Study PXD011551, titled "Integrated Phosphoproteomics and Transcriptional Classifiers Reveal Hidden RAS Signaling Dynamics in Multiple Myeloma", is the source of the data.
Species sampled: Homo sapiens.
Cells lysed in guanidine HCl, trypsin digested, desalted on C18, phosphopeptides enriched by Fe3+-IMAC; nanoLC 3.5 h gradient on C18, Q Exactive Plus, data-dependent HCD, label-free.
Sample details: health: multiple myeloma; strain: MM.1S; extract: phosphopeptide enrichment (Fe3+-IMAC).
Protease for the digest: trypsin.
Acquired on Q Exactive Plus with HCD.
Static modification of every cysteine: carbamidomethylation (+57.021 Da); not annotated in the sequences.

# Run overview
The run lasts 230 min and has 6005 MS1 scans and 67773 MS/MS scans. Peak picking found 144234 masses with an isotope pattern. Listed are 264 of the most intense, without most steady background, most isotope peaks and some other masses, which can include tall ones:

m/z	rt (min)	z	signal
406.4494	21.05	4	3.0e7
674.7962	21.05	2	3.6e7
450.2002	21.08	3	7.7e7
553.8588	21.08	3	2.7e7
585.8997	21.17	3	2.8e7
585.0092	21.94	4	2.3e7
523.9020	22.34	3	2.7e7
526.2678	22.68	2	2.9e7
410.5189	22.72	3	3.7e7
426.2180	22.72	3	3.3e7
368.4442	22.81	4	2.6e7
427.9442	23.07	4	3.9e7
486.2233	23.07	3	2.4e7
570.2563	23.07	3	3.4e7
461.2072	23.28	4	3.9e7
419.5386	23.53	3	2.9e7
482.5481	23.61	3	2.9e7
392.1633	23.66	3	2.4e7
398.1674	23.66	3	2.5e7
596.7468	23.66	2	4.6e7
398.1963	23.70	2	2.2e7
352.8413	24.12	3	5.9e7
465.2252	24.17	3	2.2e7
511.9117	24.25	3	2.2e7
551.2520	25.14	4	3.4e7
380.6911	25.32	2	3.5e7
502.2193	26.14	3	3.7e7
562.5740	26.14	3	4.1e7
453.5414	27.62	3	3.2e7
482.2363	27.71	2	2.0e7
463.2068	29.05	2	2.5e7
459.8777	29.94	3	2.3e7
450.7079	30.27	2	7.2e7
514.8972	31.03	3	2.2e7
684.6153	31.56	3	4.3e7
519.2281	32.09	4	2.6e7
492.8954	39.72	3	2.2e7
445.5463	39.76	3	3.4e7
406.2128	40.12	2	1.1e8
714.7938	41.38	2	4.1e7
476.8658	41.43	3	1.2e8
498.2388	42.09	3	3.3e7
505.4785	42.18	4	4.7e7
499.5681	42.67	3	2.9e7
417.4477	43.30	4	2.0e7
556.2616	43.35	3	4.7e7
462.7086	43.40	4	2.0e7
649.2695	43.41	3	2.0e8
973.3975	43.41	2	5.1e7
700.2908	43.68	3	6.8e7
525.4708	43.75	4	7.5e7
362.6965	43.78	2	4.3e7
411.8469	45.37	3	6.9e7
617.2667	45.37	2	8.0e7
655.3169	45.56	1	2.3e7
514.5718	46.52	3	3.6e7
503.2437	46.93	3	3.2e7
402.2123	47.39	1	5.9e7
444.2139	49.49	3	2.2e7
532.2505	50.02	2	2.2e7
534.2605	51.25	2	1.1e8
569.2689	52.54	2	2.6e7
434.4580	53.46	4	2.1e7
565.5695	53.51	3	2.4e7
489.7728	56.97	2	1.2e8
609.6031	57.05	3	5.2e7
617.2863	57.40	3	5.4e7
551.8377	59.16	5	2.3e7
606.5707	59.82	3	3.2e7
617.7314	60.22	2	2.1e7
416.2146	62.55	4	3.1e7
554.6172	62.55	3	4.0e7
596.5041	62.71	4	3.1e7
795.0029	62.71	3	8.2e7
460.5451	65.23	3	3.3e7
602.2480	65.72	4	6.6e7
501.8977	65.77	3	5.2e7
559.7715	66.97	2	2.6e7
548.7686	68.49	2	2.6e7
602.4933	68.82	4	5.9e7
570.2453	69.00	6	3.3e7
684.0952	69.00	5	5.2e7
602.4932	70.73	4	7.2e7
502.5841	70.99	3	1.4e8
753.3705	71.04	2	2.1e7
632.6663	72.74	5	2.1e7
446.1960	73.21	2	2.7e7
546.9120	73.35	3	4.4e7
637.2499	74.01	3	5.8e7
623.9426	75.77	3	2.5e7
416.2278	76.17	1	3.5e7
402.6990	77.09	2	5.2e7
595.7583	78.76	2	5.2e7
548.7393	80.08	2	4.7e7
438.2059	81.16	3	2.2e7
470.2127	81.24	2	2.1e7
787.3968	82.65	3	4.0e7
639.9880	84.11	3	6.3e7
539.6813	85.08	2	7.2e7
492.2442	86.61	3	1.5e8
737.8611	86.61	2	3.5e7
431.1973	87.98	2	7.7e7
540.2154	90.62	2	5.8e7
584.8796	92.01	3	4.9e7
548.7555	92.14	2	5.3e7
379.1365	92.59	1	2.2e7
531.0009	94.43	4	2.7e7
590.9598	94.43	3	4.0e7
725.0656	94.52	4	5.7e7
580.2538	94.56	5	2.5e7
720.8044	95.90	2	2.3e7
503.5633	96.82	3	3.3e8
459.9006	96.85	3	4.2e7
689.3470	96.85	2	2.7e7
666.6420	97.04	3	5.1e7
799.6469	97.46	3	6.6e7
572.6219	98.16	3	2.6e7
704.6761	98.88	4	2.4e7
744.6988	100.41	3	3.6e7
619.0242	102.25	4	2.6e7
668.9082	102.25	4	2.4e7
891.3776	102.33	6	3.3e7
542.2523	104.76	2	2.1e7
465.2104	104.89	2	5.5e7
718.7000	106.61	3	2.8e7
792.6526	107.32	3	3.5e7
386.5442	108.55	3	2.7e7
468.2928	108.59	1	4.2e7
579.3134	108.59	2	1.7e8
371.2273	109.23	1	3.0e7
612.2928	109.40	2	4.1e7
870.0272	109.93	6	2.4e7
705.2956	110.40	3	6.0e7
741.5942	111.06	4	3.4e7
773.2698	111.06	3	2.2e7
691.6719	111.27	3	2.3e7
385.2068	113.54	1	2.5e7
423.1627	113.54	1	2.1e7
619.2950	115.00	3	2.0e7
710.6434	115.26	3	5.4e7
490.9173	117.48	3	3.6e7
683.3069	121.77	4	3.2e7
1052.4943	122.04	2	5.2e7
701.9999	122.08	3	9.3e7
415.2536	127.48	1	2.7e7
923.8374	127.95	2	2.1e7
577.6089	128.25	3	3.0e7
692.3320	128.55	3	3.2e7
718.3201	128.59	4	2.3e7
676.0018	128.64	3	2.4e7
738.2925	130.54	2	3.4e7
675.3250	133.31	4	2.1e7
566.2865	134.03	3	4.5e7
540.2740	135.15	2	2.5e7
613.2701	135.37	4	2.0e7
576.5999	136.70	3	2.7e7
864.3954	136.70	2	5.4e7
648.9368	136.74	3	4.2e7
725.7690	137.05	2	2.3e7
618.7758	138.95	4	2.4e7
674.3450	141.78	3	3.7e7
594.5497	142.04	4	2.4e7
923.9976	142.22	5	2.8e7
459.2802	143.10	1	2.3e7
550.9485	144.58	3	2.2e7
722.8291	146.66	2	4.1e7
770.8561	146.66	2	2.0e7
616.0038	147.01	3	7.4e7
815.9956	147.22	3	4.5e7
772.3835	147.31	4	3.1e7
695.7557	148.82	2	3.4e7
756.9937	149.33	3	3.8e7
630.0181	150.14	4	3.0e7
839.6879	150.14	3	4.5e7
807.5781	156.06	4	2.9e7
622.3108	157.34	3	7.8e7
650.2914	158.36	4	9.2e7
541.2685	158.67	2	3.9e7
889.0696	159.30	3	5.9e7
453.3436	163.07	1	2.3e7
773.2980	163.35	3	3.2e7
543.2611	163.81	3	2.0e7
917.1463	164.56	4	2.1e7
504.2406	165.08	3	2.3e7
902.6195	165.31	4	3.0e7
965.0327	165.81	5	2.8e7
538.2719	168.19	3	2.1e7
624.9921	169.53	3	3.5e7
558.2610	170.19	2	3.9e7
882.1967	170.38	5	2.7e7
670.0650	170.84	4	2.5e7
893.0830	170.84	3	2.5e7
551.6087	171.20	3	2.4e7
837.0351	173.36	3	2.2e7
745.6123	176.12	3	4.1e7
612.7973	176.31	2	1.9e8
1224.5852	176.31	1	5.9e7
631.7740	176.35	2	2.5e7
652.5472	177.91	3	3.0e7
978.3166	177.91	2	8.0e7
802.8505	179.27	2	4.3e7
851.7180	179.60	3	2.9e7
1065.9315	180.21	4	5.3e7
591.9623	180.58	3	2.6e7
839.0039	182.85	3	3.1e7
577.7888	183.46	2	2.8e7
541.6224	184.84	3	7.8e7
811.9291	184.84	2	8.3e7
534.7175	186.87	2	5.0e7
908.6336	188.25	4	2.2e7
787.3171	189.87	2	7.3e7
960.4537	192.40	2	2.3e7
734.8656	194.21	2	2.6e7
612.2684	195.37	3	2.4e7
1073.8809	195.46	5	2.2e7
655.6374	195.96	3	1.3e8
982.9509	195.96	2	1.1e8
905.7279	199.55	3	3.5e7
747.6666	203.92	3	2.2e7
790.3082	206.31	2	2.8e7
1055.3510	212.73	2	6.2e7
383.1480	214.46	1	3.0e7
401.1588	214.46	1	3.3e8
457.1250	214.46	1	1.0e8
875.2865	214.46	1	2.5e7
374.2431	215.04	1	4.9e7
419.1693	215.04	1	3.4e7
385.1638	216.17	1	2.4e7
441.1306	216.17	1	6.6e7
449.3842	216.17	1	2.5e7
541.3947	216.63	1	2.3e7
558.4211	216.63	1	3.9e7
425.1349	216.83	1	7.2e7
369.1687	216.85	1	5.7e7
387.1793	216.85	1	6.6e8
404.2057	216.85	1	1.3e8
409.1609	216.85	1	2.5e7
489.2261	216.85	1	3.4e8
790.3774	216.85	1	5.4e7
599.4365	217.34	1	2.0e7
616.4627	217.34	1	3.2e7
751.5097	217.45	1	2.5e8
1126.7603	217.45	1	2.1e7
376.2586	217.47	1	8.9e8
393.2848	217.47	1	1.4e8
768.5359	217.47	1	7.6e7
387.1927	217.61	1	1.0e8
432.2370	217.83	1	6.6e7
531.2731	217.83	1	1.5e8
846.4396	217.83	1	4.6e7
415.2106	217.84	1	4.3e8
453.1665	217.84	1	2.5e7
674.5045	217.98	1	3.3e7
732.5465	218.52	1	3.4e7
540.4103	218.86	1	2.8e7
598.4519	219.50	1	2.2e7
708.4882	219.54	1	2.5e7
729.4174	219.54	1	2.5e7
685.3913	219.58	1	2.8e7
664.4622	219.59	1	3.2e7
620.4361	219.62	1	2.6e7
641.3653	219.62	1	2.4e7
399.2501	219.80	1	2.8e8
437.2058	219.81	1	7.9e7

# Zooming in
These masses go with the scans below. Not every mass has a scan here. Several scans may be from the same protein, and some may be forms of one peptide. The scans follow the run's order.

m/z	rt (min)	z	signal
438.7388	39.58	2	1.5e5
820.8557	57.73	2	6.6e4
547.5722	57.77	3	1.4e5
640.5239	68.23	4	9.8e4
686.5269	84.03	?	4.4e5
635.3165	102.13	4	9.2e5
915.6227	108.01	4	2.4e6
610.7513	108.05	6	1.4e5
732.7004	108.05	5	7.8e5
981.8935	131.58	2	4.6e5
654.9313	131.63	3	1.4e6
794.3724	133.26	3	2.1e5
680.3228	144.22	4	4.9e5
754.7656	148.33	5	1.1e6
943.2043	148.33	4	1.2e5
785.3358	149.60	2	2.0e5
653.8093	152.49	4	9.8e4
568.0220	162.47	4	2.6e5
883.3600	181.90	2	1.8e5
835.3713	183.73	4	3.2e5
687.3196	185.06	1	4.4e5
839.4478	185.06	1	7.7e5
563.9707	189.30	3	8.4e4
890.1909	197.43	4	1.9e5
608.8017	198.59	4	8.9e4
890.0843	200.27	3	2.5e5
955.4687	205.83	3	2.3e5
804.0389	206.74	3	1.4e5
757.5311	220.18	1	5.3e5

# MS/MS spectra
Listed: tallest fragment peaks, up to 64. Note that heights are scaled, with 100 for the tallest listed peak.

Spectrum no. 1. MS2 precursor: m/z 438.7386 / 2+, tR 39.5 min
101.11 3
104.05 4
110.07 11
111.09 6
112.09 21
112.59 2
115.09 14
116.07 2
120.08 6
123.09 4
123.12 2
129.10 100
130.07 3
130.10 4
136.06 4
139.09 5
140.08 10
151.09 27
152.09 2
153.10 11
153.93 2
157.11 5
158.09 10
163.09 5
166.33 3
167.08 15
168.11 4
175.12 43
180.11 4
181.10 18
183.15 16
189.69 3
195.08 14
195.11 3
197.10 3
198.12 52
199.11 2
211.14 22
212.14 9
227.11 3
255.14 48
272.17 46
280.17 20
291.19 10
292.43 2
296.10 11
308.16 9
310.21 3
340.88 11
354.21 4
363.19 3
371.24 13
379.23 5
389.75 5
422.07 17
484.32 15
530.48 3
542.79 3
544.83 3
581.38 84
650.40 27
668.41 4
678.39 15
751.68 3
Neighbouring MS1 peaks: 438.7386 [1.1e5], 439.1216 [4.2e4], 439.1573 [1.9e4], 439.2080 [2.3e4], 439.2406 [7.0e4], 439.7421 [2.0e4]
Ranking:
- KS[+79.9663]PLVPR | 99%
Protein: Lysine-specific demethylase 5A (KDM5A, P29375)
Explained peaks:
mz,ion
101.11,a(1)
112.09,Imm-R-NH3
157.11,y(1)-H2O
158.09,y(1)-NH3
175.12,y(1)
183.15,int PL-CO
198.12,b(2)-H3PO4
211.14,int PL
255.14,y(2)-NH3
272.17,y(2)
291.19,y(5)++
296.10,b(2)
310.21,int PLV
354.21,y(3)-NH3
371.24,y(3)
389.75,parent-H3PO4++
484.32,y(4)
581.38,y(5)
650.40,y(6)-H3PO4

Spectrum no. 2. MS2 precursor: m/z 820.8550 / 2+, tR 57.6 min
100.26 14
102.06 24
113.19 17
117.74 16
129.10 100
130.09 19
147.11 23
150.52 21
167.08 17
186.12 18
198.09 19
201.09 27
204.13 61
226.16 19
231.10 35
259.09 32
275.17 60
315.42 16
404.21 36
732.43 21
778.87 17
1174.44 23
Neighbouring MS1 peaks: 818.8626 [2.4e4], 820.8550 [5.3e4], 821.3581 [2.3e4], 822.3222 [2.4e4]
Ranking:
- EEAEGS[+79.9663]PETKVEAGK | 85%
- EEAEGSPET[+79.9663]KVEAGK | 5%
Protein: Rho GTPase-activating protein 30 (ARHGAP30, Q7Z6I6)
Explained peaks, taking the likeliest candidate:
mz,ion
102.06,a(1)
129.10,y(1)-H2O
130.09,y(1)-NH3
147.11,y(1)
186.12,y(2)-H2O
201.09,int EA
204.13,y(2)
231.10,a(2)
259.09,b(2)
275.17,y(3)
404.21,y(4)
732.43,y(7)

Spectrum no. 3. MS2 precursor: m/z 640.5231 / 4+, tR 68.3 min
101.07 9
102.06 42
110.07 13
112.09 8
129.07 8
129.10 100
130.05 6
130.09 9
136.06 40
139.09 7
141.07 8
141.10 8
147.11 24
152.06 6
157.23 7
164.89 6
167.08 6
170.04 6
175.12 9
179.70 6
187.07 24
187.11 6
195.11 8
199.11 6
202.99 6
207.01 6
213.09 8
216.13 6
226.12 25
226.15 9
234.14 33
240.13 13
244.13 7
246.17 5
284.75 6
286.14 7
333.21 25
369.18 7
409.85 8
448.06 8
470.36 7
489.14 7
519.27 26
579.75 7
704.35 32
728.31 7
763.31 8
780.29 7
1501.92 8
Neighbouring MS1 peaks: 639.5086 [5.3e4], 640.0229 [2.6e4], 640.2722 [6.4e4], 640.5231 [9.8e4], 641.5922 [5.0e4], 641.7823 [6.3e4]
Ranking:
- KDQGDGEDSRS[+79.9663]PEAATEGGAGEVSK at M+2 | 55%
- KDQGDGEDS[+79.9663]RSPEAATEGGAGEVSK at M+2 | 20%
- KDQGDGEDSRSPEAAT[+79.9663]EGGAGEVSK at M+2 | 10%
Protein: Rho GTPase-activating protein 30 (ARHGAP30, Q7Z6I6)
Explained peaks, taking the likeliest candidate:
mz,ion
101.07,Imm-Q
102.06,Imm-E
112.09,Imm-R-NH3
129.10,y(1)-H2O
130.09,y(1)-NH3
147.11,y(1)
216.13,a(2)
226.12,b(2)-H2O
234.14,y(2)
244.13,b(2)
333.21,y(3)
519.27,y(5)
704.35,y(8)

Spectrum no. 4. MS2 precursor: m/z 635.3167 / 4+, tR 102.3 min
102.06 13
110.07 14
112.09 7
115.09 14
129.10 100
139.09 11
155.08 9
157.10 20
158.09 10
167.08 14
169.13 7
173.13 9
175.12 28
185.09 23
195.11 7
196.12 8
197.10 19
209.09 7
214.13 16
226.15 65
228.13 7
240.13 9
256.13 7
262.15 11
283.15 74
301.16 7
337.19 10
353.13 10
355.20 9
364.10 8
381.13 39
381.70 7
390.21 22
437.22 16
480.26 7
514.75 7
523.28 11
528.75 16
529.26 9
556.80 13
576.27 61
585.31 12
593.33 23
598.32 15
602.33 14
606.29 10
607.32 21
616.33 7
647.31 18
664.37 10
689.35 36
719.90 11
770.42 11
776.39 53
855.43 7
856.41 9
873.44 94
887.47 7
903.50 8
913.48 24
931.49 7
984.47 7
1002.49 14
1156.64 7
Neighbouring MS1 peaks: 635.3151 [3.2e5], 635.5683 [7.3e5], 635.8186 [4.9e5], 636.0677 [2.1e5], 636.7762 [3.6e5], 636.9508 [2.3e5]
Ranking:
- GRS[+79.9663]PPERPVPGTPKEPSLGEQSR | 99%
Protein: Microtubule cross-linking factor 1 (MTCL1, Q9Y4B5)
Explained peaks:
mz,ion
102.06,Imm-E
112.09,Imm-R-NH3
155.08,int PG
157.10,int PS-CO
158.09,y(1)-NH3
167.08,int PS-H2O
175.12,y(1)
185.09,int PS
195.11,int PP
196.12,b(2)-H2O
197.10,b(2)-NH3
214.13,b(2)
226.15,int PK
256.13,int PGT
262.15,y(2)
283.15,b(3)-H3PO4
337.19,int PKE-H2O
353.13,a(3)
355.20,int PKE
364.10,b(3)-NH3
381.13,b(3)
381.70,b(7)-H3PO4++
390.21,y(3)
437.22,y(8)++
480.26,int PPER
528.75,b(9)++
556.80,b(11)-H3PO4++
576.27,y(5)
607.32,b(12)-H3PO4++
647.31,b(12)-H2O++
689.35,y(6)
719.90,b(14)-H3PO4++
776.39,y(7)
855.43,y(8)-H2O
856.41,y(8)-NH3
873.44,y(8)
984.47,y(9)-H2O
1002.49,y(9)

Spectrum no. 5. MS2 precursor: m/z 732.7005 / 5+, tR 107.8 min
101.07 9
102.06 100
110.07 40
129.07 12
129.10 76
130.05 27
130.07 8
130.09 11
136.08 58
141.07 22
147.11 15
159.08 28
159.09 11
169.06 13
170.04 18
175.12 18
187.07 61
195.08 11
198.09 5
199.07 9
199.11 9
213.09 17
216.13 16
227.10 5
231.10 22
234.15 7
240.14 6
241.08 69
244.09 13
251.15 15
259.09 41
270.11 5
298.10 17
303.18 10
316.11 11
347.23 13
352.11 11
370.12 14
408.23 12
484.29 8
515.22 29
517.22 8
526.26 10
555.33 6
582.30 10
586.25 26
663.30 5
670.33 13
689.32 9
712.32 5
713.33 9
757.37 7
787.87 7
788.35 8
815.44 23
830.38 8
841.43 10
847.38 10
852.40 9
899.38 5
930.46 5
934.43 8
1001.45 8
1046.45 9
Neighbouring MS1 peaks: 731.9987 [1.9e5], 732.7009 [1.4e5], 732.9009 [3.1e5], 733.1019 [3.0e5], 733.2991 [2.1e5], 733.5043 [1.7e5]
Ranking:
- KAEQGS[+79.9663]EEEGEGEEEEEEGGESKADDPYAHLSK | 90%
Protein: ATP-binding cassette sub-family F member 1 (ABCF1, Q8NE71)
Explained peaks:
mz,ion
101.07,Imm-Q
102.06,Imm-E
110.07,Imm-H
129.10,y(1)-H2O
130.09,y(1)-NH3
136.08,Imm-Y
147.11,y(1)
216.13,y(2)-H2O
234.15,y(2)
240.14,y(6)+++
244.09,int GEG
298.10,int EEG-H2O
316.11,int EEG
347.23,y(3)
408.23,y(7)++
484.29,y(4)
555.33,y(5)
582.30,int PYAHL
712.32,b(7)-H3PO4
787.87,y(15)++
815.44,y(7)
852.40,y(16)++
930.46,y(8)

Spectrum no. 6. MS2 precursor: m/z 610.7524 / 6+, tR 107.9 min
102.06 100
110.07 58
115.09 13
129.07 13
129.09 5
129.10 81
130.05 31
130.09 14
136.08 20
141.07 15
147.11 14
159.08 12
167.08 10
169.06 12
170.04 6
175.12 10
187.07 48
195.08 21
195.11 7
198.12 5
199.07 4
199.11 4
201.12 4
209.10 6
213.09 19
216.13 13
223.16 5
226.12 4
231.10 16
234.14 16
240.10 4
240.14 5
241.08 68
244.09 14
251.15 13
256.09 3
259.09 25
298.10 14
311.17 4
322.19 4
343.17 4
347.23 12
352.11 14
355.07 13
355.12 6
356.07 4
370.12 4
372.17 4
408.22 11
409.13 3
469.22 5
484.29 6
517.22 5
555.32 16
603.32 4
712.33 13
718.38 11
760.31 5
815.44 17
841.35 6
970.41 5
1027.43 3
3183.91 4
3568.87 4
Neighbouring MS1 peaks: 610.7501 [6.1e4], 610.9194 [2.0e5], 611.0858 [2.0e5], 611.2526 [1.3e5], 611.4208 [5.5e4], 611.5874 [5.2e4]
The same neutral mass as scan 5, in a different charge state and at about the same time. Shared peaks include that scan's y(1), y(2), y(3), y(4), y(5), y(6)+++, y(7) and y(7)++.
Ranking:
- KAEQGS[+79.9663]EEEGEGEEEEEEGGESKADDPYAHLSK | 85%
Protein: ATP-binding cassette sub-family F member 1 (ABCF1, Q8NE71)
Explained peaks:
mz,ion
102.06,Imm-E
110.07,Imm-H
129.10,y(1)-H2O
130.09,y(1)-NH3
136.08,Imm-Y
147.11,y(1)
216.13,y(2)-H2O
234.14,y(2)
240.14,y(6)+++
244.09,int GEG
311.17,b(3)-H2O
322.19,int AHL
347.23,y(3)
372.17,int YAH
408.22,y(7)++
469.22,int PYAH
484.29,y(4)
555.32,y(5)
712.33,b(7)-H3PO4
718.38,y(6)
815.44,y(7)
841.35,b(8)-H3PO4
970.41,b(9)-H3PO4
1027.43,b(10)-H3PO4

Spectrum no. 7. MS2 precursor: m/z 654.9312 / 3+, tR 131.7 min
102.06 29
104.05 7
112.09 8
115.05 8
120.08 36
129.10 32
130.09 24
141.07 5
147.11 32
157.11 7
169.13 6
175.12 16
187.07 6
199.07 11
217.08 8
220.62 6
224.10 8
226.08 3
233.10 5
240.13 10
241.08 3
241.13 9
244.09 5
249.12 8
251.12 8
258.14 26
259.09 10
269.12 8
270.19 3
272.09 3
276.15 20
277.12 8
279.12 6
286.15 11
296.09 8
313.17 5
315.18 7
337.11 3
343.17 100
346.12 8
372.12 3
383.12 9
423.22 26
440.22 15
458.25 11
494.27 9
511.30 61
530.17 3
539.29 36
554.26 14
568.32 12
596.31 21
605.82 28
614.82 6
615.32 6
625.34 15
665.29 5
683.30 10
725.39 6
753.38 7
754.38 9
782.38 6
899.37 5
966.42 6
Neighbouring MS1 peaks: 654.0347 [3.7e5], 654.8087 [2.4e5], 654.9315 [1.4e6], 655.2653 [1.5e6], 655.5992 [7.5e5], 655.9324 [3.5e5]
Ranking:
- REGPVGGES[+79.9663]DSEEMFEK | 90%
- REGPVGGESDS[+79.9663]EEMFEK | 5%
Protein: Microtubule cross-linking factor 1 (MTCL1, Q9Y4B5)
Explained peaks, taking the likeliest candidate:
mz,ion
102.06,Imm-E
104.05,Imm-M
112.09,Imm-R-NH3
115.05,int GG
120.08,Imm-F
129.10,y(1)-H2O
130.09,y(1)-NH3
147.11,y(1)
187.07,int EG
199.07,int SE-H2O
217.08,int SE
220.62,b(4)++
226.08,int GGE-H2O
241.08,int EE-H2O
244.09,int GGE
249.12,int FE-CO
251.12,int MF-CO
258.14,y(2)-H2O
259.09,int EE
269.12,b(2)-NH3
276.15,y(2)
277.12,int FE
279.12,int MF
286.15,b(2)
315.18,a(3)
343.17,b(3)
346.12,int SEE
423.22,y(3)
440.22,b(4)
511.30,a(5)
539.29,b(5)
554.26,y(4)
568.32,a(6)
596.31,b(6)
665.29,y(5)-H2O
683.30,y(5)
754.38,a(8)
782.38,b(8)
966.42,b(10)-H3PO4

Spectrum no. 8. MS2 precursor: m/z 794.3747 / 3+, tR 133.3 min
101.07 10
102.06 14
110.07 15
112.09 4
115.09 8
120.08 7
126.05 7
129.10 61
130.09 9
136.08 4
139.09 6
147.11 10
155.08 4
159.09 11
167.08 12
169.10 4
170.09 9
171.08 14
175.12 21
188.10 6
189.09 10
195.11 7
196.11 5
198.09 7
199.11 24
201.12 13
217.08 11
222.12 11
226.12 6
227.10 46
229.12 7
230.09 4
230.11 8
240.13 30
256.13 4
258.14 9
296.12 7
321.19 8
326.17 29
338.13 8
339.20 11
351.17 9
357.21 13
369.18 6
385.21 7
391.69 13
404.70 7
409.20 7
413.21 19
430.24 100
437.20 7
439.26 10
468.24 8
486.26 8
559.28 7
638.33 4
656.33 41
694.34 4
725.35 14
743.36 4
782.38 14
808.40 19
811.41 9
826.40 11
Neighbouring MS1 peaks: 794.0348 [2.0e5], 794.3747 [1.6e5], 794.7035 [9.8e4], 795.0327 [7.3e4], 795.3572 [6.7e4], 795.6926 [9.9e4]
Ranking:
- EKVEPEVLSTDTQTS[+79.9663]PEPGTR at M+1 | 80%
- EKVEPEVLSTDTQT[+79.9663]SPEPGTR at M+1 | 5%
Protein: Lysine-specific demethylase 5A (KDM5A, P29375)
Explained peaks, taking the likeliest candidate:
mz,ion
101.07,Imm-Q
102.06,a(1)
112.09,Imm-R-NH3
175.12,y(1)
240.13,b(2)-H2O
256.13,int PGT
258.14,b(2)
326.17,int VEP
339.20,b(3)-H2O
357.21,b(3)
413.21,y(4)-NH3
430.24,y(4)
439.26,int PEVL
468.24,b(4)-H2O
486.26,b(4)
559.28,y(5)
638.33,y(6)-H2O
656.33,y(6)
694.34,b(6)-H2O
725.35,y(7)-H3PO4
811.41,b(7)
826.40,y(8)-H3PO4

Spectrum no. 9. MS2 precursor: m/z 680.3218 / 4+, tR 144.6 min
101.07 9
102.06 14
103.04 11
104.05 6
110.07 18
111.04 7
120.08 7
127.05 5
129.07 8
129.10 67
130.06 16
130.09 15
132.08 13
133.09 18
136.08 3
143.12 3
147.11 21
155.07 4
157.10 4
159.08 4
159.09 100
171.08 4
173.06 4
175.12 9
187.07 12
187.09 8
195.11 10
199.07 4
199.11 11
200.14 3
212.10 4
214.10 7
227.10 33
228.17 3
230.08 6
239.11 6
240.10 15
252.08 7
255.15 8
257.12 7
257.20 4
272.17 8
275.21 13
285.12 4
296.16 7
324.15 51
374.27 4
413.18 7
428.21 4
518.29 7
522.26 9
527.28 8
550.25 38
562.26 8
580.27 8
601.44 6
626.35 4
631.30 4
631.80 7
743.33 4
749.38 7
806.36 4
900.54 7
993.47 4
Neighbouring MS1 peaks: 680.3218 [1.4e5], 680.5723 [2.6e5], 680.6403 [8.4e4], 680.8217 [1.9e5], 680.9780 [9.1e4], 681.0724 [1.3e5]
Ranking:
- QQPPEPEWIGDGESTS[+79.9663]PSDKVVKK | 50%
- QQPPEPEWIGDGES[+79.9663]TSPSDKVVKK | 25%
- QQPPEPEWIGDGEST[+79.9663]SPSDKVVKK | 10%
Protein: ATP-binding cassette sub-family F member 1 (ABCF1, Q8NE71)
Explained peaks, taking the likeliest candidate:
mz,ion
101.07,a(1)
102.06,Imm-E
129.10,y(1)-H2O
130.09,y(1)-NH3
147.11,y(1)
159.09,Imm-W
230.08,int GDG
239.11,b(2)-H2O
240.10,b(2)-NH3
257.12,b(2)
257.20,y(2)-H2O
275.21,y(2)
324.15,int PPE
374.27,y(3)
413.18,int PEW
428.21,int PSDK
527.28,int PSDKV
550.25,int PPEPE
562.26,b(5)-H2O
580.27,b(5)
601.44,y(5)
626.35,int PSDKVV
806.36,b(7)
900.54,y(8)

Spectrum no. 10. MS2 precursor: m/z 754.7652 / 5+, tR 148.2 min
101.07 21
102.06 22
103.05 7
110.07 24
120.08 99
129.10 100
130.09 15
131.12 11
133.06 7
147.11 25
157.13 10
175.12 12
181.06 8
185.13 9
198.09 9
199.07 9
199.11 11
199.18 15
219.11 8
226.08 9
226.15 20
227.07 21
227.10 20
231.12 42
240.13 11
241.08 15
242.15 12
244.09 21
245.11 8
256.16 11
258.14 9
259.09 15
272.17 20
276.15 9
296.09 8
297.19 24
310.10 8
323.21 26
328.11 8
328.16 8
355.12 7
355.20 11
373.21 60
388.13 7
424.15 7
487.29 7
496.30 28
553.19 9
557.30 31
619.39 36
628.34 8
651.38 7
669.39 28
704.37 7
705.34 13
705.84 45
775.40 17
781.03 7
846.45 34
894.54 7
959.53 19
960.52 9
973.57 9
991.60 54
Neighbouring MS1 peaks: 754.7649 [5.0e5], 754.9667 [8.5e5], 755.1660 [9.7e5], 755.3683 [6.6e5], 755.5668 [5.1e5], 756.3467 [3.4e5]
Ranking:
- TKGGNVFAALIQDQS[+79.9663]EEEEEEEKHPPKPAKPEK | 90%
Protein: ATP-binding cassette sub-family F member 1 (ABCF1, Q8NE71)
Explained peaks:
mz,ion
101.07,Imm-Q
102.06,Imm-E
110.07,Imm-H
120.08,Imm-F
129.10,y(1)-H2O
130.09,y(1)-NH3
147.11,y(1)
157.13,int AL-CO
185.13,int AL
199.11,int PE-CO
219.11,int FA
226.15,int PK
227.10,int PE
241.08,int EE-H2O
242.15,y(4)-H2O++
244.09,int QD
256.16,int AAL
258.14,y(2)-H2O
259.09,int EE
276.15,y(2)
297.19,int KPA
323.21,int PPK
328.16,int GGNV
355.20,y(3)-H2O
373.21,y(3)
388.13,int EEE
487.29,y(9)-H2O++
496.30,y(9)++
557.30,b(6)
619.39,int PPKPAK
651.38,y(6)-H2O
669.39,y(6)
704.37,b(7)
775.40,b(8)
846.45,b(9)
894.54,y(8)
959.53,b(10)
991.60,y(9)

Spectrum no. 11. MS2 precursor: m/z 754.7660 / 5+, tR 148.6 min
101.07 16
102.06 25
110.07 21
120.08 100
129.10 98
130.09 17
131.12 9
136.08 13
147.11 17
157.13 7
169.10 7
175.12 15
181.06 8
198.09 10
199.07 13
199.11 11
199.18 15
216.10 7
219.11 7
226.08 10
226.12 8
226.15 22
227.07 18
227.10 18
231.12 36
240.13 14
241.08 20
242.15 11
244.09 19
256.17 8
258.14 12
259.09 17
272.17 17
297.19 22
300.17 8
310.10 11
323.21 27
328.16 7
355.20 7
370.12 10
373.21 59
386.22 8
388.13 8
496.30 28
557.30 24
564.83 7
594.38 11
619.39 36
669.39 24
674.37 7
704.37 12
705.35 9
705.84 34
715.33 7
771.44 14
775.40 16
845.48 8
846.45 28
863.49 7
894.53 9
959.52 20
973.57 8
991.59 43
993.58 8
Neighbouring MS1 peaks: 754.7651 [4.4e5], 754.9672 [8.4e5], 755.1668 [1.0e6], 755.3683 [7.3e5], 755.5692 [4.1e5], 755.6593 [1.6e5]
The same precursor as scan 10 and at about the same time. Shared peaks include that scan's b(9), b(10), y(1), y(3), y(6), y(8), y(9) and y(9)++.
Ranking:
- TKGGNVFAALIQDQS[+79.9663]EEEEEEEKHPPKPAKPEK | 90%
Protein: ATP-binding cassette sub-family F member 1 (ABCF1, Q8NE71)
Explained peaks:
mz,ion
101.07,Imm-Q
102.06,Imm-E
110.07,Imm-H
120.08,Imm-F
129.10,y(1)-H2O
130.09,y(1)-NH3
147.11,y(1)
242.15,y(4)-H2O++
256.17,int AAL
258.14,y(2)-H2O
297.19,int KPA
323.21,int PPK
328.16,int GGNV
355.20,y(3)-H2O
370.12,int EEE-H2O
373.21,y(3)
388.13,int EEE
496.30,y(9)++
557.30,b(6)
564.83,y(10)++
619.39,int PPKPAK
669.39,y(6)
704.37,b(7)
775.40,b(8)
846.45,b(9)
894.53,y(8)
959.52,b(10)
973.57,y(9)-H2O
991.59,y(9)

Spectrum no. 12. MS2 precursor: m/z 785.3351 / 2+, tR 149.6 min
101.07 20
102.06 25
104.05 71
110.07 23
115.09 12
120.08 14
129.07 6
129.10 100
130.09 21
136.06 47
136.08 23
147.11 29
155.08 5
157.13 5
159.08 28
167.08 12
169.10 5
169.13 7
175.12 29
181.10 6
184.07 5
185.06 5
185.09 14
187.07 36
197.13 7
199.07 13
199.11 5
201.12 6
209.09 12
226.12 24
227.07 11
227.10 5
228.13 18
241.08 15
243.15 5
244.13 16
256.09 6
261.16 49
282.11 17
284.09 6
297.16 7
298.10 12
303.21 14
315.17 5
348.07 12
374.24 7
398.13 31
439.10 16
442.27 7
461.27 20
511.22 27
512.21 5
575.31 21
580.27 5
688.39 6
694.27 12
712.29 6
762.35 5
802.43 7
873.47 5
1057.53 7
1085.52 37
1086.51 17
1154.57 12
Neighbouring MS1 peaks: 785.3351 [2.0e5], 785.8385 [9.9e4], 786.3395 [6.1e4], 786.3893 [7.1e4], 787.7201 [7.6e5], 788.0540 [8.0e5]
Ranking:
- DAMPS[+79.9663]DANLNSINK | 99%
Protein: Protein phosphatase 3 catalytic subunit alpha (PPP3CA, Q08209)
Explained peaks:
mz,ion
104.05,Imm-M
129.10,y(1)-H2O
130.09,y(1)-NH3
147.11,y(1)
159.08,a(2)
187.07,b(2)
243.15,y(2)-H2O
244.13,y(2)-NH3
261.16,y(2)
297.16,int LNS-H2O
315.17,int LNS
374.24,y(3)
461.27,y(4)
575.31,y(5)
688.39,y(6)
802.43,y(7)
873.47,y(8)
1057.53,y(10)-H3PO4
1154.57,y(11)-H3PO4

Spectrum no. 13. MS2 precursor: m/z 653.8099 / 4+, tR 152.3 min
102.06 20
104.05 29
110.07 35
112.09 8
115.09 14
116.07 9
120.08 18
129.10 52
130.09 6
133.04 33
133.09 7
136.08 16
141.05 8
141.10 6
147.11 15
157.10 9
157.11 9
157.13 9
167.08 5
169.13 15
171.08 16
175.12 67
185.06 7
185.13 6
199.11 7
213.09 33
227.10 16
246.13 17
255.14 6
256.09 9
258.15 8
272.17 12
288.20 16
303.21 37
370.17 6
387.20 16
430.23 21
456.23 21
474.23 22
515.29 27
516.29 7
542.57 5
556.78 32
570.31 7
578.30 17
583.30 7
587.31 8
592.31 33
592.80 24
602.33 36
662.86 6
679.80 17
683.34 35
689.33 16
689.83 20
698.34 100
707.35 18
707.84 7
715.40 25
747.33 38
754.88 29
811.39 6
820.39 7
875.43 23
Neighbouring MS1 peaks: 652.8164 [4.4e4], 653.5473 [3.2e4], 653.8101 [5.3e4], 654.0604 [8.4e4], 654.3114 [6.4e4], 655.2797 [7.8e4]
Ranking:
- REAFAQRPSS[+79.9663]APDLMCLSPDRK | 55%
- REAFAQRPS[+79.9663]SAPDLMCLSPDRK | 40%
Protein: M-phase inducer phosphatase 2 (CDC25B, P30305)
Explained peaks, taking the likeliest candidate:
mz,ion
102.06,Imm-E
104.05,Imm-M
112.09,Imm-R-NH3
120.08,Imm-F
129.10,y(1)-H2O
130.09,y(1)-NH3
133.04,Imm-C(cam)
147.11,y(1)
213.09,int PD
258.15,y(4)++
303.21,y(2)
430.23,b(7)++
515.29,y(4)
556.78,b(10)-H3PO4++
592.31,b(11)-H3PO4++
602.33,y(5)
689.83,b(12)++
698.34,b(13)-H3PO4++
715.40,y(6)
747.33,b(13)++
754.88,b(14)-H3PO4++
820.39,b(15)-H3PO4++
875.43,y(7)

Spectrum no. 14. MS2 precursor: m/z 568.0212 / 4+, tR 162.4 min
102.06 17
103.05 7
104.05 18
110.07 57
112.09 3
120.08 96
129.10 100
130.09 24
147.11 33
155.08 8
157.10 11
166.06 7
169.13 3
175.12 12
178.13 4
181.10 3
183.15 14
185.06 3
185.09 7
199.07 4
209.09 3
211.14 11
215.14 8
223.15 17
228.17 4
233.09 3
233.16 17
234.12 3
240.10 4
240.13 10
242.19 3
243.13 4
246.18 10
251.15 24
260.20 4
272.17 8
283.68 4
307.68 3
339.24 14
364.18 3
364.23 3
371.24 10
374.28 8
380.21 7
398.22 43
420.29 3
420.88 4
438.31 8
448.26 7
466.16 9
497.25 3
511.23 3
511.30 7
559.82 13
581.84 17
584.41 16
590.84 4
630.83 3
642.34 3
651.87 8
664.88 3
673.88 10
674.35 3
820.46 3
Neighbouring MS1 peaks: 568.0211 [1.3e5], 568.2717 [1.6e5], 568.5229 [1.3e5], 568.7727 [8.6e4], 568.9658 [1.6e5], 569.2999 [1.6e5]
Ranking:
- FLHIMEDDS[+79.9663]MEEKPLKVK | 90%
Protein: Lysine-specific demethylase 5A (KDM5A, P29375)
Explained peaks:
mz,ion
102.06,Imm-E
104.05,Imm-M
110.07,Imm-H
120.08,Imm-F
129.10,y(1)-H2O
130.09,y(1)-NH3
147.11,y(1)
183.15,int PL-CO
211.14,int PL
223.15,int LH-CO
228.17,y(2)-H2O
233.16,a(2)
242.19,int LK
246.18,y(2)
251.15,int LH
339.24,int KPL
364.23,int LHI
374.28,y(3)
380.21,b(3)-H2O
398.22,b(3)
438.31,int PLKV
511.23,int HIME
511.30,b(4)
584.41,y(5)
642.34,b(5)

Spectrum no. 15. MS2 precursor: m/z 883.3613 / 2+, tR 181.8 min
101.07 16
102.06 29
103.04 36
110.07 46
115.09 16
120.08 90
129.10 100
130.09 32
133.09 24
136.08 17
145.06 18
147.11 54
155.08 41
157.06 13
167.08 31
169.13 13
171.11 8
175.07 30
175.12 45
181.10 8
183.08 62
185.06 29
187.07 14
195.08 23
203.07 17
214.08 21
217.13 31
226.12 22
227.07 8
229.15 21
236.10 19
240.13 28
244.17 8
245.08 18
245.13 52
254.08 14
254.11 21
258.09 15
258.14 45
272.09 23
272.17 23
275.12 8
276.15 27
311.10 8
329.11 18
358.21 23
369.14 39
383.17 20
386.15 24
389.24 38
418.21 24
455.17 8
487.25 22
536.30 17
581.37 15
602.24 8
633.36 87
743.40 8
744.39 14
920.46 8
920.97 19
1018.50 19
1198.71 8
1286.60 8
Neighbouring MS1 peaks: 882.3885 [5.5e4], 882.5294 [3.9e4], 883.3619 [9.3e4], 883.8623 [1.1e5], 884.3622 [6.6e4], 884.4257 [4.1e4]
Ranking:
- DSSGSFS[+79.9663]PCQPFLEK | 55%
- DSSGS[+79.9663]FSPCQPFLEK | 30%
- DSS[+79.9663]GSFSPCQPFLEK | 15%
Protein: Uncharacterized protein C15orf39 (C15orf39, Q6ZRI6)
Explained peaks, taking the likeliest candidate:
mz,ion
101.07,Imm-Q
102.06,Imm-E
120.08,Imm-F
129.10,y(1)-H2O
130.09,y(1)-NH3
147.11,y(1)
175.07,a(2)
185.06,b(2)-H2O
203.07,b(2)
258.14,y(2)-H2O
272.09,b(3)-H2O
276.15,y(2)
329.11,b(4)-H2O
358.21,int PFL
386.15,int PCQ
389.24,y(3)
487.25,int PFLE
536.30,y(4)
633.36,y(5)
743.40,y(6)-H2O
744.39,y(6)-NH3
1018.50,y(8)

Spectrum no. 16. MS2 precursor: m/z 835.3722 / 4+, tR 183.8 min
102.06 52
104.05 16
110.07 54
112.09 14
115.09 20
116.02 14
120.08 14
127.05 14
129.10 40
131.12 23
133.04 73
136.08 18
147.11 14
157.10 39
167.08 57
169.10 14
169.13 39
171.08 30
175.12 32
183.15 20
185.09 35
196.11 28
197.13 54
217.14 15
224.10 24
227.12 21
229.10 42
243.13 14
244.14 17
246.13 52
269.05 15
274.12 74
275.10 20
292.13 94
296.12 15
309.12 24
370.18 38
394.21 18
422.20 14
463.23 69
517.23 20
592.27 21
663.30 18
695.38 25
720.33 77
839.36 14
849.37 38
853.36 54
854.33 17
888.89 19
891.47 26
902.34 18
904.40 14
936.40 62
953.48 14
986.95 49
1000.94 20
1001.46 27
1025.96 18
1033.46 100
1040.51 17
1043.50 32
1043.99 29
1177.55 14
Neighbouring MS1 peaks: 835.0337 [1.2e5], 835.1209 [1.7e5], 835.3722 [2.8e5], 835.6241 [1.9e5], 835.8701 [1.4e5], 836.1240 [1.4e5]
Ranking:
- TS[+79.9663]PCSMISAHSPRPLSCLELPSEGAEGSGSR at M+1 | 65%
- T[+79.9663]SPCSMISAHSPRPLSCLELPSEGAEGSGSR at M+1 | 10%
Protein: Rho GTPase-activating protein 30 (ARHGAP30, Q7Z6I6), if the peptide is right
Explained peaks, taking the likeliest candidate:
mz,ion
102.06,Imm-E
104.05,Imm-M
110.07,Imm-H
112.09,Imm-R-NH3
133.04,Imm-C(cam)
171.08,b(2)-H3PO4
175.12,y(1)
244.14,y(2)-H2O
269.05,b(2)
463.23,y(5)
517.23,y(11)++
592.27,y(6)
663.30,y(7)
720.33,y(8)
849.37,y(9)
936.40,y(10)
1033.46,y(11)

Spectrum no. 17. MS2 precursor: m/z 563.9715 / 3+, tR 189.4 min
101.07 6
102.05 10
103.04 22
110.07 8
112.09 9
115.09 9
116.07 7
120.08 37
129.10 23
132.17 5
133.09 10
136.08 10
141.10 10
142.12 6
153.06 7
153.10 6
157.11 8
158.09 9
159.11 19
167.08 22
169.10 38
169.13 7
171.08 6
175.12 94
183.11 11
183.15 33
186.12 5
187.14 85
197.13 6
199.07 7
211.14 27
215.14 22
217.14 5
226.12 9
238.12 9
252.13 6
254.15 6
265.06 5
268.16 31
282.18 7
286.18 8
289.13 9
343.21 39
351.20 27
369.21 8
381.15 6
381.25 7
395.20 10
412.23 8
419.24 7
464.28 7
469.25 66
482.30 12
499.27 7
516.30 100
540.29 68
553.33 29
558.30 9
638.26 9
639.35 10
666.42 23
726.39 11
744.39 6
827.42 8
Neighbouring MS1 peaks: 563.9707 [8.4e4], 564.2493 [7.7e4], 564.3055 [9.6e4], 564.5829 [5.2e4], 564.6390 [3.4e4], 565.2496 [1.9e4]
Ranking:
- IPAVTLAVTSVAGS[+79.9663]PAR | 99%
Protein: Microtubule cross-linking factor 1 (MTCL1, Q9Y4B5)
Explained peaks:
mz,ion
112.09,Imm-R-NH3
157.11,y(1)-H2O
158.09,y(1)-NH3
175.12,y(1)
183.15,a(2)
211.14,b(2)
268.16,int PAV
282.18,b(3)
286.18,int TLA
343.21,y(3)
369.21,int PAVT
381.25,b(4)
412.23,y(4)-H3PO4
464.28,b(5)-H2O
469.25,y(5)-H3PO4
482.30,b(5)
499.27,y(11)-H3PO4++
540.29,y(6)-H3PO4
553.33,int PAVTLA
558.30,parent-NH3+++
638.26,y(6)
639.35,y(7)-H3PO4
666.42,b(7)
726.39,y(8)-H3PO4

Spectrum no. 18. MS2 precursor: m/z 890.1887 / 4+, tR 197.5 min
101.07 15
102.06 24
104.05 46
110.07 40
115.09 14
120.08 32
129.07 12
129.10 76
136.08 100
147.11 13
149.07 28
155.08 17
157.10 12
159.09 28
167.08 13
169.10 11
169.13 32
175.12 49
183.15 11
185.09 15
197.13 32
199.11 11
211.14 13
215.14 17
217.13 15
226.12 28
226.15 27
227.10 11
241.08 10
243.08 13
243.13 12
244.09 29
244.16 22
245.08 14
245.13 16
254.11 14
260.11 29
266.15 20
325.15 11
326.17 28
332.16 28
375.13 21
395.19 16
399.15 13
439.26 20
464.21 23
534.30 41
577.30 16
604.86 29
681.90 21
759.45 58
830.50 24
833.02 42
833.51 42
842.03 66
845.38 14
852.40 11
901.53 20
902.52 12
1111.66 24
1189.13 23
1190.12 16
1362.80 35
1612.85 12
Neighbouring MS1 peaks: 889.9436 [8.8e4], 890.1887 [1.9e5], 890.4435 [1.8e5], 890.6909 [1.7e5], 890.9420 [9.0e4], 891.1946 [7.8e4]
Ranking:
- MQDSS[+79.9663]PVELLPFSPQAHSYPGPPLAAPKPVYR at M+1 | 70%
- MQDS[+79.9663]SPVELLPFSPQAHSYPGPPLAAPKPVYR at M+1 | 10%
Protein: Uncharacterized protein C15orf39 (C15orf39, Q6ZRI6)
Explained peaks, taking the likeliest candidate:
mz,ion
101.07,Imm-Q
102.06,Imm-E
104.05,Imm-M
110.07,Imm-H
120.08,Imm-F
136.08,Imm-Y
175.12,y(1)
243.08,b(2)-NH3
260.11,b(2)
326.17,int PVE
332.16,int PFS
375.13,b(3)
439.26,int PVEL
534.30,y(4)
604.86,y(11)++
681.90,y(13)++
759.45,y(6)
830.50,y(7)
901.53,y(8)
1111.66,y(10)
1189.13,y(22)++
1362.80,y(13)

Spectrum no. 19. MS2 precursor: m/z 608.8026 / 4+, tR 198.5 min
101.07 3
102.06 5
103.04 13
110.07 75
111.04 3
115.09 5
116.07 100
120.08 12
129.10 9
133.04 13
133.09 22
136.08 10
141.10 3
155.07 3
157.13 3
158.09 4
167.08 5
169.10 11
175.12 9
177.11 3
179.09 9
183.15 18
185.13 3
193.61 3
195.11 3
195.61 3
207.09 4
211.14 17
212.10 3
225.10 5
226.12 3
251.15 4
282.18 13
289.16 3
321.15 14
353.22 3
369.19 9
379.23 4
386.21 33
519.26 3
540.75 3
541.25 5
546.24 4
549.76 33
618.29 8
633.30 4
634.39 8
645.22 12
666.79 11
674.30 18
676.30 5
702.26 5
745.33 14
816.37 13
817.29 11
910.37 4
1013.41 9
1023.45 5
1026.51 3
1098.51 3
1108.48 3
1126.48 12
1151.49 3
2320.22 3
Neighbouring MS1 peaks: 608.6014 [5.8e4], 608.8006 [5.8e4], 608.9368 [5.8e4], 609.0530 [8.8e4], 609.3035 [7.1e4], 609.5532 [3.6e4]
Ranking:
- GAPPGS[+79.9663]PEPPALLAAPLAAGACPGGR | 90%
Protein: Microtubule cross-linking factor 1 (MTCL1, Q9Y4B5)
Explained peaks:
mz,ion
101.07,a(2)
102.06,Imm-E
133.04,Imm-C(cam)
158.09,y(1)-NH3
175.12,y(1)
193.61,y(4)++
226.12,b(3)
289.16,y(3)
369.19,y(4)-NH3
386.21,y(4)
546.24,y(5)
674.30,y(7)
745.33,y(8)
816.37,y(9)
1026.51,y(11)
1151.49,b(12)

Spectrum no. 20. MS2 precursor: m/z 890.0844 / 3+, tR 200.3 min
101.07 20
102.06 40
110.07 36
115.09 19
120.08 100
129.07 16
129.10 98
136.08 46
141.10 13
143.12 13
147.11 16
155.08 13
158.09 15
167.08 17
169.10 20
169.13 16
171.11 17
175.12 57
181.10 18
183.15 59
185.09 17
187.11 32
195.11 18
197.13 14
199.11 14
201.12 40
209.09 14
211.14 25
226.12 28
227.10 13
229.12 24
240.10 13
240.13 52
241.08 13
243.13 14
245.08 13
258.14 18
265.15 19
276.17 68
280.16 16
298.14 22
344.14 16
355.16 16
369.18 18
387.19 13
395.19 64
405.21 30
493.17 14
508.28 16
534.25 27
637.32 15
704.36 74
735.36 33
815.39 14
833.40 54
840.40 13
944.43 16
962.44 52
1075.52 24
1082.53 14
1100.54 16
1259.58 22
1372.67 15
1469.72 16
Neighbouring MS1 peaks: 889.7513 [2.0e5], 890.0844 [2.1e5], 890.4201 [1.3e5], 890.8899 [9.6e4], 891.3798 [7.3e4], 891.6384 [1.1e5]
Ranking:
- EKEKDLDLEPLS[+79.9663]DLEEGLEETR at M+1 | 99%
Protein: Lysine-specific demethylase 5A (KDM5A, P29375)
Explained peaks:
mz,ion
102.06,a(1)
143.12,int GL-CO
158.09,y(1)-NH3
171.11,int GL
175.12,y(1)
183.15,int PL-CO
185.09,b(3)-H2O++
199.11,int EP-CO
201.12,int DL-CO
209.09,int EP-H2O
211.14,int PL
227.10,int EP
229.12,int DL
240.13,b(2)-H2O
243.13,int LE
258.14,b(2)
276.17,y(2)
344.14,int DLD
369.18,b(3)-H2O
387.19,b(3)
405.21,y(3)
493.17,int PLS[+79.9663]D
534.25,y(4)
704.36,y(6)
735.36,y(13)-H3PO4++
815.39,y(7)-H2O
833.40,y(7)
840.40,b(7)-H2O
944.43,y(8)-H2O
962.44,y(8)
1075.52,y(9)
1082.53,b(9)-H2O
1100.54,b(9)
1259.58,y(11)-H3PO4
1372.67,y(12)-H3PO4
1469.72,y(13)-H3PO4

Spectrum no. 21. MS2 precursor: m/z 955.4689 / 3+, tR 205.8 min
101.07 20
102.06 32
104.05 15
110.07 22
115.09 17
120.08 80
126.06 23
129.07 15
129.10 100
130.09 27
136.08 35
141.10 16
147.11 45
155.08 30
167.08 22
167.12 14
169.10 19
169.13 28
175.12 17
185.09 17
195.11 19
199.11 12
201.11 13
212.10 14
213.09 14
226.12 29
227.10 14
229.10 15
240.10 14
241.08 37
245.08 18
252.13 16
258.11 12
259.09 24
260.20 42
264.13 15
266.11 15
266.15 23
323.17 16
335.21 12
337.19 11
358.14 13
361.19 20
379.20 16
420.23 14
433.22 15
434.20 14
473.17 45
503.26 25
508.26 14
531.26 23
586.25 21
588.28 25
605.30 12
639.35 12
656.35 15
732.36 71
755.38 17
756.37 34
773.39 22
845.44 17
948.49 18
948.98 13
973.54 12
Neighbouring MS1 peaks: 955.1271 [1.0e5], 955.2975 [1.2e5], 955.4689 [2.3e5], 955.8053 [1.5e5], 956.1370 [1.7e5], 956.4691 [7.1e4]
Ranking:
- QGPVS[+79.9663]PGPAPPPSFIMSYKLPMEDLK at M+1 | 85%
Protein: Lysine-specific demethylase 5A (KDM5A, P29375)
Explained peaks:
mz,ion
101.07,a(1)
102.06,Imm-E
104.05,Imm-M
120.08,Imm-F
129.10,y(1)-H2O
130.09,y(1)-NH3
136.08,Imm-Y
147.11,y(1)
226.12,int GPA
252.13,int PGP
260.20,y(2)
266.11,b(3)-NH3
266.15,int PAP
323.17,int PGPA
361.19,int SYK-H2O
379.20,int SYK
420.23,int PGPAP
473.17,int PMED
586.25,int PMEDL
605.30,b(7)-H3PO4
639.35,int PPPSFI
732.36,y(6)
773.39,b(9)-H3PO4
845.44,y(7)
973.54,y(8)

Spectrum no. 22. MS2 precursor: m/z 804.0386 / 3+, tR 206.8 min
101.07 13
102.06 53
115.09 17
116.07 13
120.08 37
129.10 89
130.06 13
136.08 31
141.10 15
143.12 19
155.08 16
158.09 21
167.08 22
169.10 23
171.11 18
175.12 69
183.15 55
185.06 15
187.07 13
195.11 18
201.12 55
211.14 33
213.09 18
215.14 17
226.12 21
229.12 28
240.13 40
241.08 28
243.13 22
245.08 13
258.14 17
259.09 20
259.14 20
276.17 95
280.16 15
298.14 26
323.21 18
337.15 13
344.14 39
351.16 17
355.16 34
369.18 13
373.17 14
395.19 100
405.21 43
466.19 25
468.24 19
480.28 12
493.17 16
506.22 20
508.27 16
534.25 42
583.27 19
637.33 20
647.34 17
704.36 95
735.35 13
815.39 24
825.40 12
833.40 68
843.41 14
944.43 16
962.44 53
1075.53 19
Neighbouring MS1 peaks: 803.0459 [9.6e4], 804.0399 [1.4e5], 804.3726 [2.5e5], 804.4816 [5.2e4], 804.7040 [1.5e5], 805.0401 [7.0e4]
Ranking:
- EKDLDLEPLS[+79.9663]DLEEGLEETR | 99%
Protein: Lysine-specific demethylase 5A (KDM5A, P29375)
Explained peaks:
mz,ion
102.06,a(1)
143.12,int GL-CO
158.09,y(1)-NH3
171.11,int GL
175.12,y(1)
183.15,int PL-CO
187.07,int EG
201.12,int DL-CO
211.14,int PL
215.14,int LE-CO
229.12,int DL
240.13,b(2)-H2O
241.08,int EE-H2O
243.13,int LE
258.14,b(2)
259.09,int EE
259.14,y(2)-NH3
276.17,y(2)
344.14,int DLD
355.16,b(3)-H2O
373.17,b(3)
405.21,y(3)
468.24,b(4)-H2O
493.17,int PLS[+79.9663]D
534.25,y(4)
583.27,b(5)-H2O
647.34,y(5)
704.36,y(6)
735.35,y(13)-H3PO4++
815.39,y(7)-H2O
825.40,b(7)-H2O
833.40,y(7)
843.41,b(7)
944.43,y(8)-H2O
962.44,y(8)
1075.53,y(9)

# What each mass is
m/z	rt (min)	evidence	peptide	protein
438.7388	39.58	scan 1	KS[+79.9663]PLVPR	KDM5A
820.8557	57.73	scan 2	EEAEGS[+79.9663]PETKVEAGK (site uncertain)	ARHGAP30
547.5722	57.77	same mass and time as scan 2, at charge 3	EEAEGS[+79.9663]PETKVEAGK (site uncertain)	ARHGAP30
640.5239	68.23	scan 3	KDQGDGEDSRS[+79.9663]PEAATEGGAGEVSK at M+2 (site uncertain)	ARHGAP30
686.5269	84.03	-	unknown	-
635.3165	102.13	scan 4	GRS[+79.9663]PPERPVPGTPKEPSLGEQSR	MTCL1
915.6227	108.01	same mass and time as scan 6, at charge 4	KAEQGS[+79.9663]EEEGEGEEEEEEGGESKADDPYAHLSK	ABCF1
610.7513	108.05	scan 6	KAEQGS[+79.9663]EEEGEGEEEEEEGGESKADDPYAHLSK	ABCF1
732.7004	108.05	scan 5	KAEQGS[+79.9663]EEEGEGEEEEEEGGESKADDPYAHLSK	ABCF1
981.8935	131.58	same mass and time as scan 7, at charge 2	REGPVGGES[+79.9663]DSEEMFEK (site uncertain)	MTCL1
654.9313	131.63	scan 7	REGPVGGES[+79.9663]DSEEMFEK (site uncertain)	MTCL1
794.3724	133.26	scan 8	EKVEPEVLSTDTQTS[+79.9663]PEPGTR at M+1 (site uncertain)	KDM5A
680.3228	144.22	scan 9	QQPPEPEWIGDGESTS[+79.9663]PSDKVVKK (site uncertain)	ABCF1
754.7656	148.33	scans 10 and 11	TKGGNVFAALIQDQS[+79.9663]EEEEEEEKHPPKPAKPEK	ABCF1
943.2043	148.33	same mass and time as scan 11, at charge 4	TKGGNVFAALIQDQS[+79.9663]EEEEEEEKHPPKPAKPEK	ABCF1
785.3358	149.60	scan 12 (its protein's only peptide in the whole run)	DAMPS[+79.9663]DANLNSINK	PPP3CA (rests on one peptide)
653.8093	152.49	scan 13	REAFAQRPSS[+79.9663]APDLMCLSPDRK (site uncertain)	CDC25B
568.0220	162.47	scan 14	FLHIMEDDS[+79.9663]MEEKPLKVK	KDM5A
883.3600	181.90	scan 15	DSSGSFS[+79.9663]PCQPFLEK (site uncertain)	C15orf39
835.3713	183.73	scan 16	TS[+79.9663]PCSMISAHSPRPLSCLELPSEGAEGSGSR at M+1 (uncertain)	ARHGAP30, if the peptide is right
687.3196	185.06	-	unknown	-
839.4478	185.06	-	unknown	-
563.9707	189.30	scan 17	IPAVTLAVTSVAGS[+79.9663]PAR	MTCL1
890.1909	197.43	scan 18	MQDSS[+79.9663]PVELLPFSPQAHSYPGPPLAAPKPVYR at M+1 (site uncertain)	C15orf39
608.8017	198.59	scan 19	GAPPGS[+79.9663]PEPPALLAAPLAAGACPGGR	MTCL1
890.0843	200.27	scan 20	EKEKDLDLEPLS[+79.9663]DLEEGLEETR at M+1	KDM5A
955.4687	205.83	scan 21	QGPVS[+79.9663]PGPAPPPSFIMSYKLPMEDLK at M+1	KDM5A
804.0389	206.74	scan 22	EKDLDLEPLS[+79.9663]DLEEGLEETR	KDM5A
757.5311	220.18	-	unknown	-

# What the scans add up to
- Scans 1, 8, 14, 20, 21 and 22: 6 peptides of Lysine-specific demethylase 5A (KDM5A, P29375). These scans cover residues 190-210, 1100-1121, 1422-1428, 1480-1497 and 1662-1687 of its 1690 residues.
- Scans 2 and 3: 2 peptides of Rho GTPase-activating protein 30 (ARHGAP30, Q7Z6I6). These scans cover residues 673-687 and 812-836 of its 1101 residues. Scan 16 may belong here too.
- Scans 4, 7, 17 and 19: 4 peptides of Microtubule cross-linking factor 1 (MTCL1, Q9Y4B5). These scans cover residues 183-199, 258-283, 304-326 and 768-784 of its 1905 residues.
- Scans 5, 6, 9, 10 and 11: 3 peptides of ATP-binding cassette sub-family F member 1 (ABCF1, Q8NE71). These scans cover residues 7-30, 126-158 and 223-255 of its 845 residues.
- Scans 15 and 18: 2 peptides of Uncharacterized protein C15orf39 (C15orf39, Q6ZRI6). These scans cover residues 104-135 and 202-216 of its 1047 residues.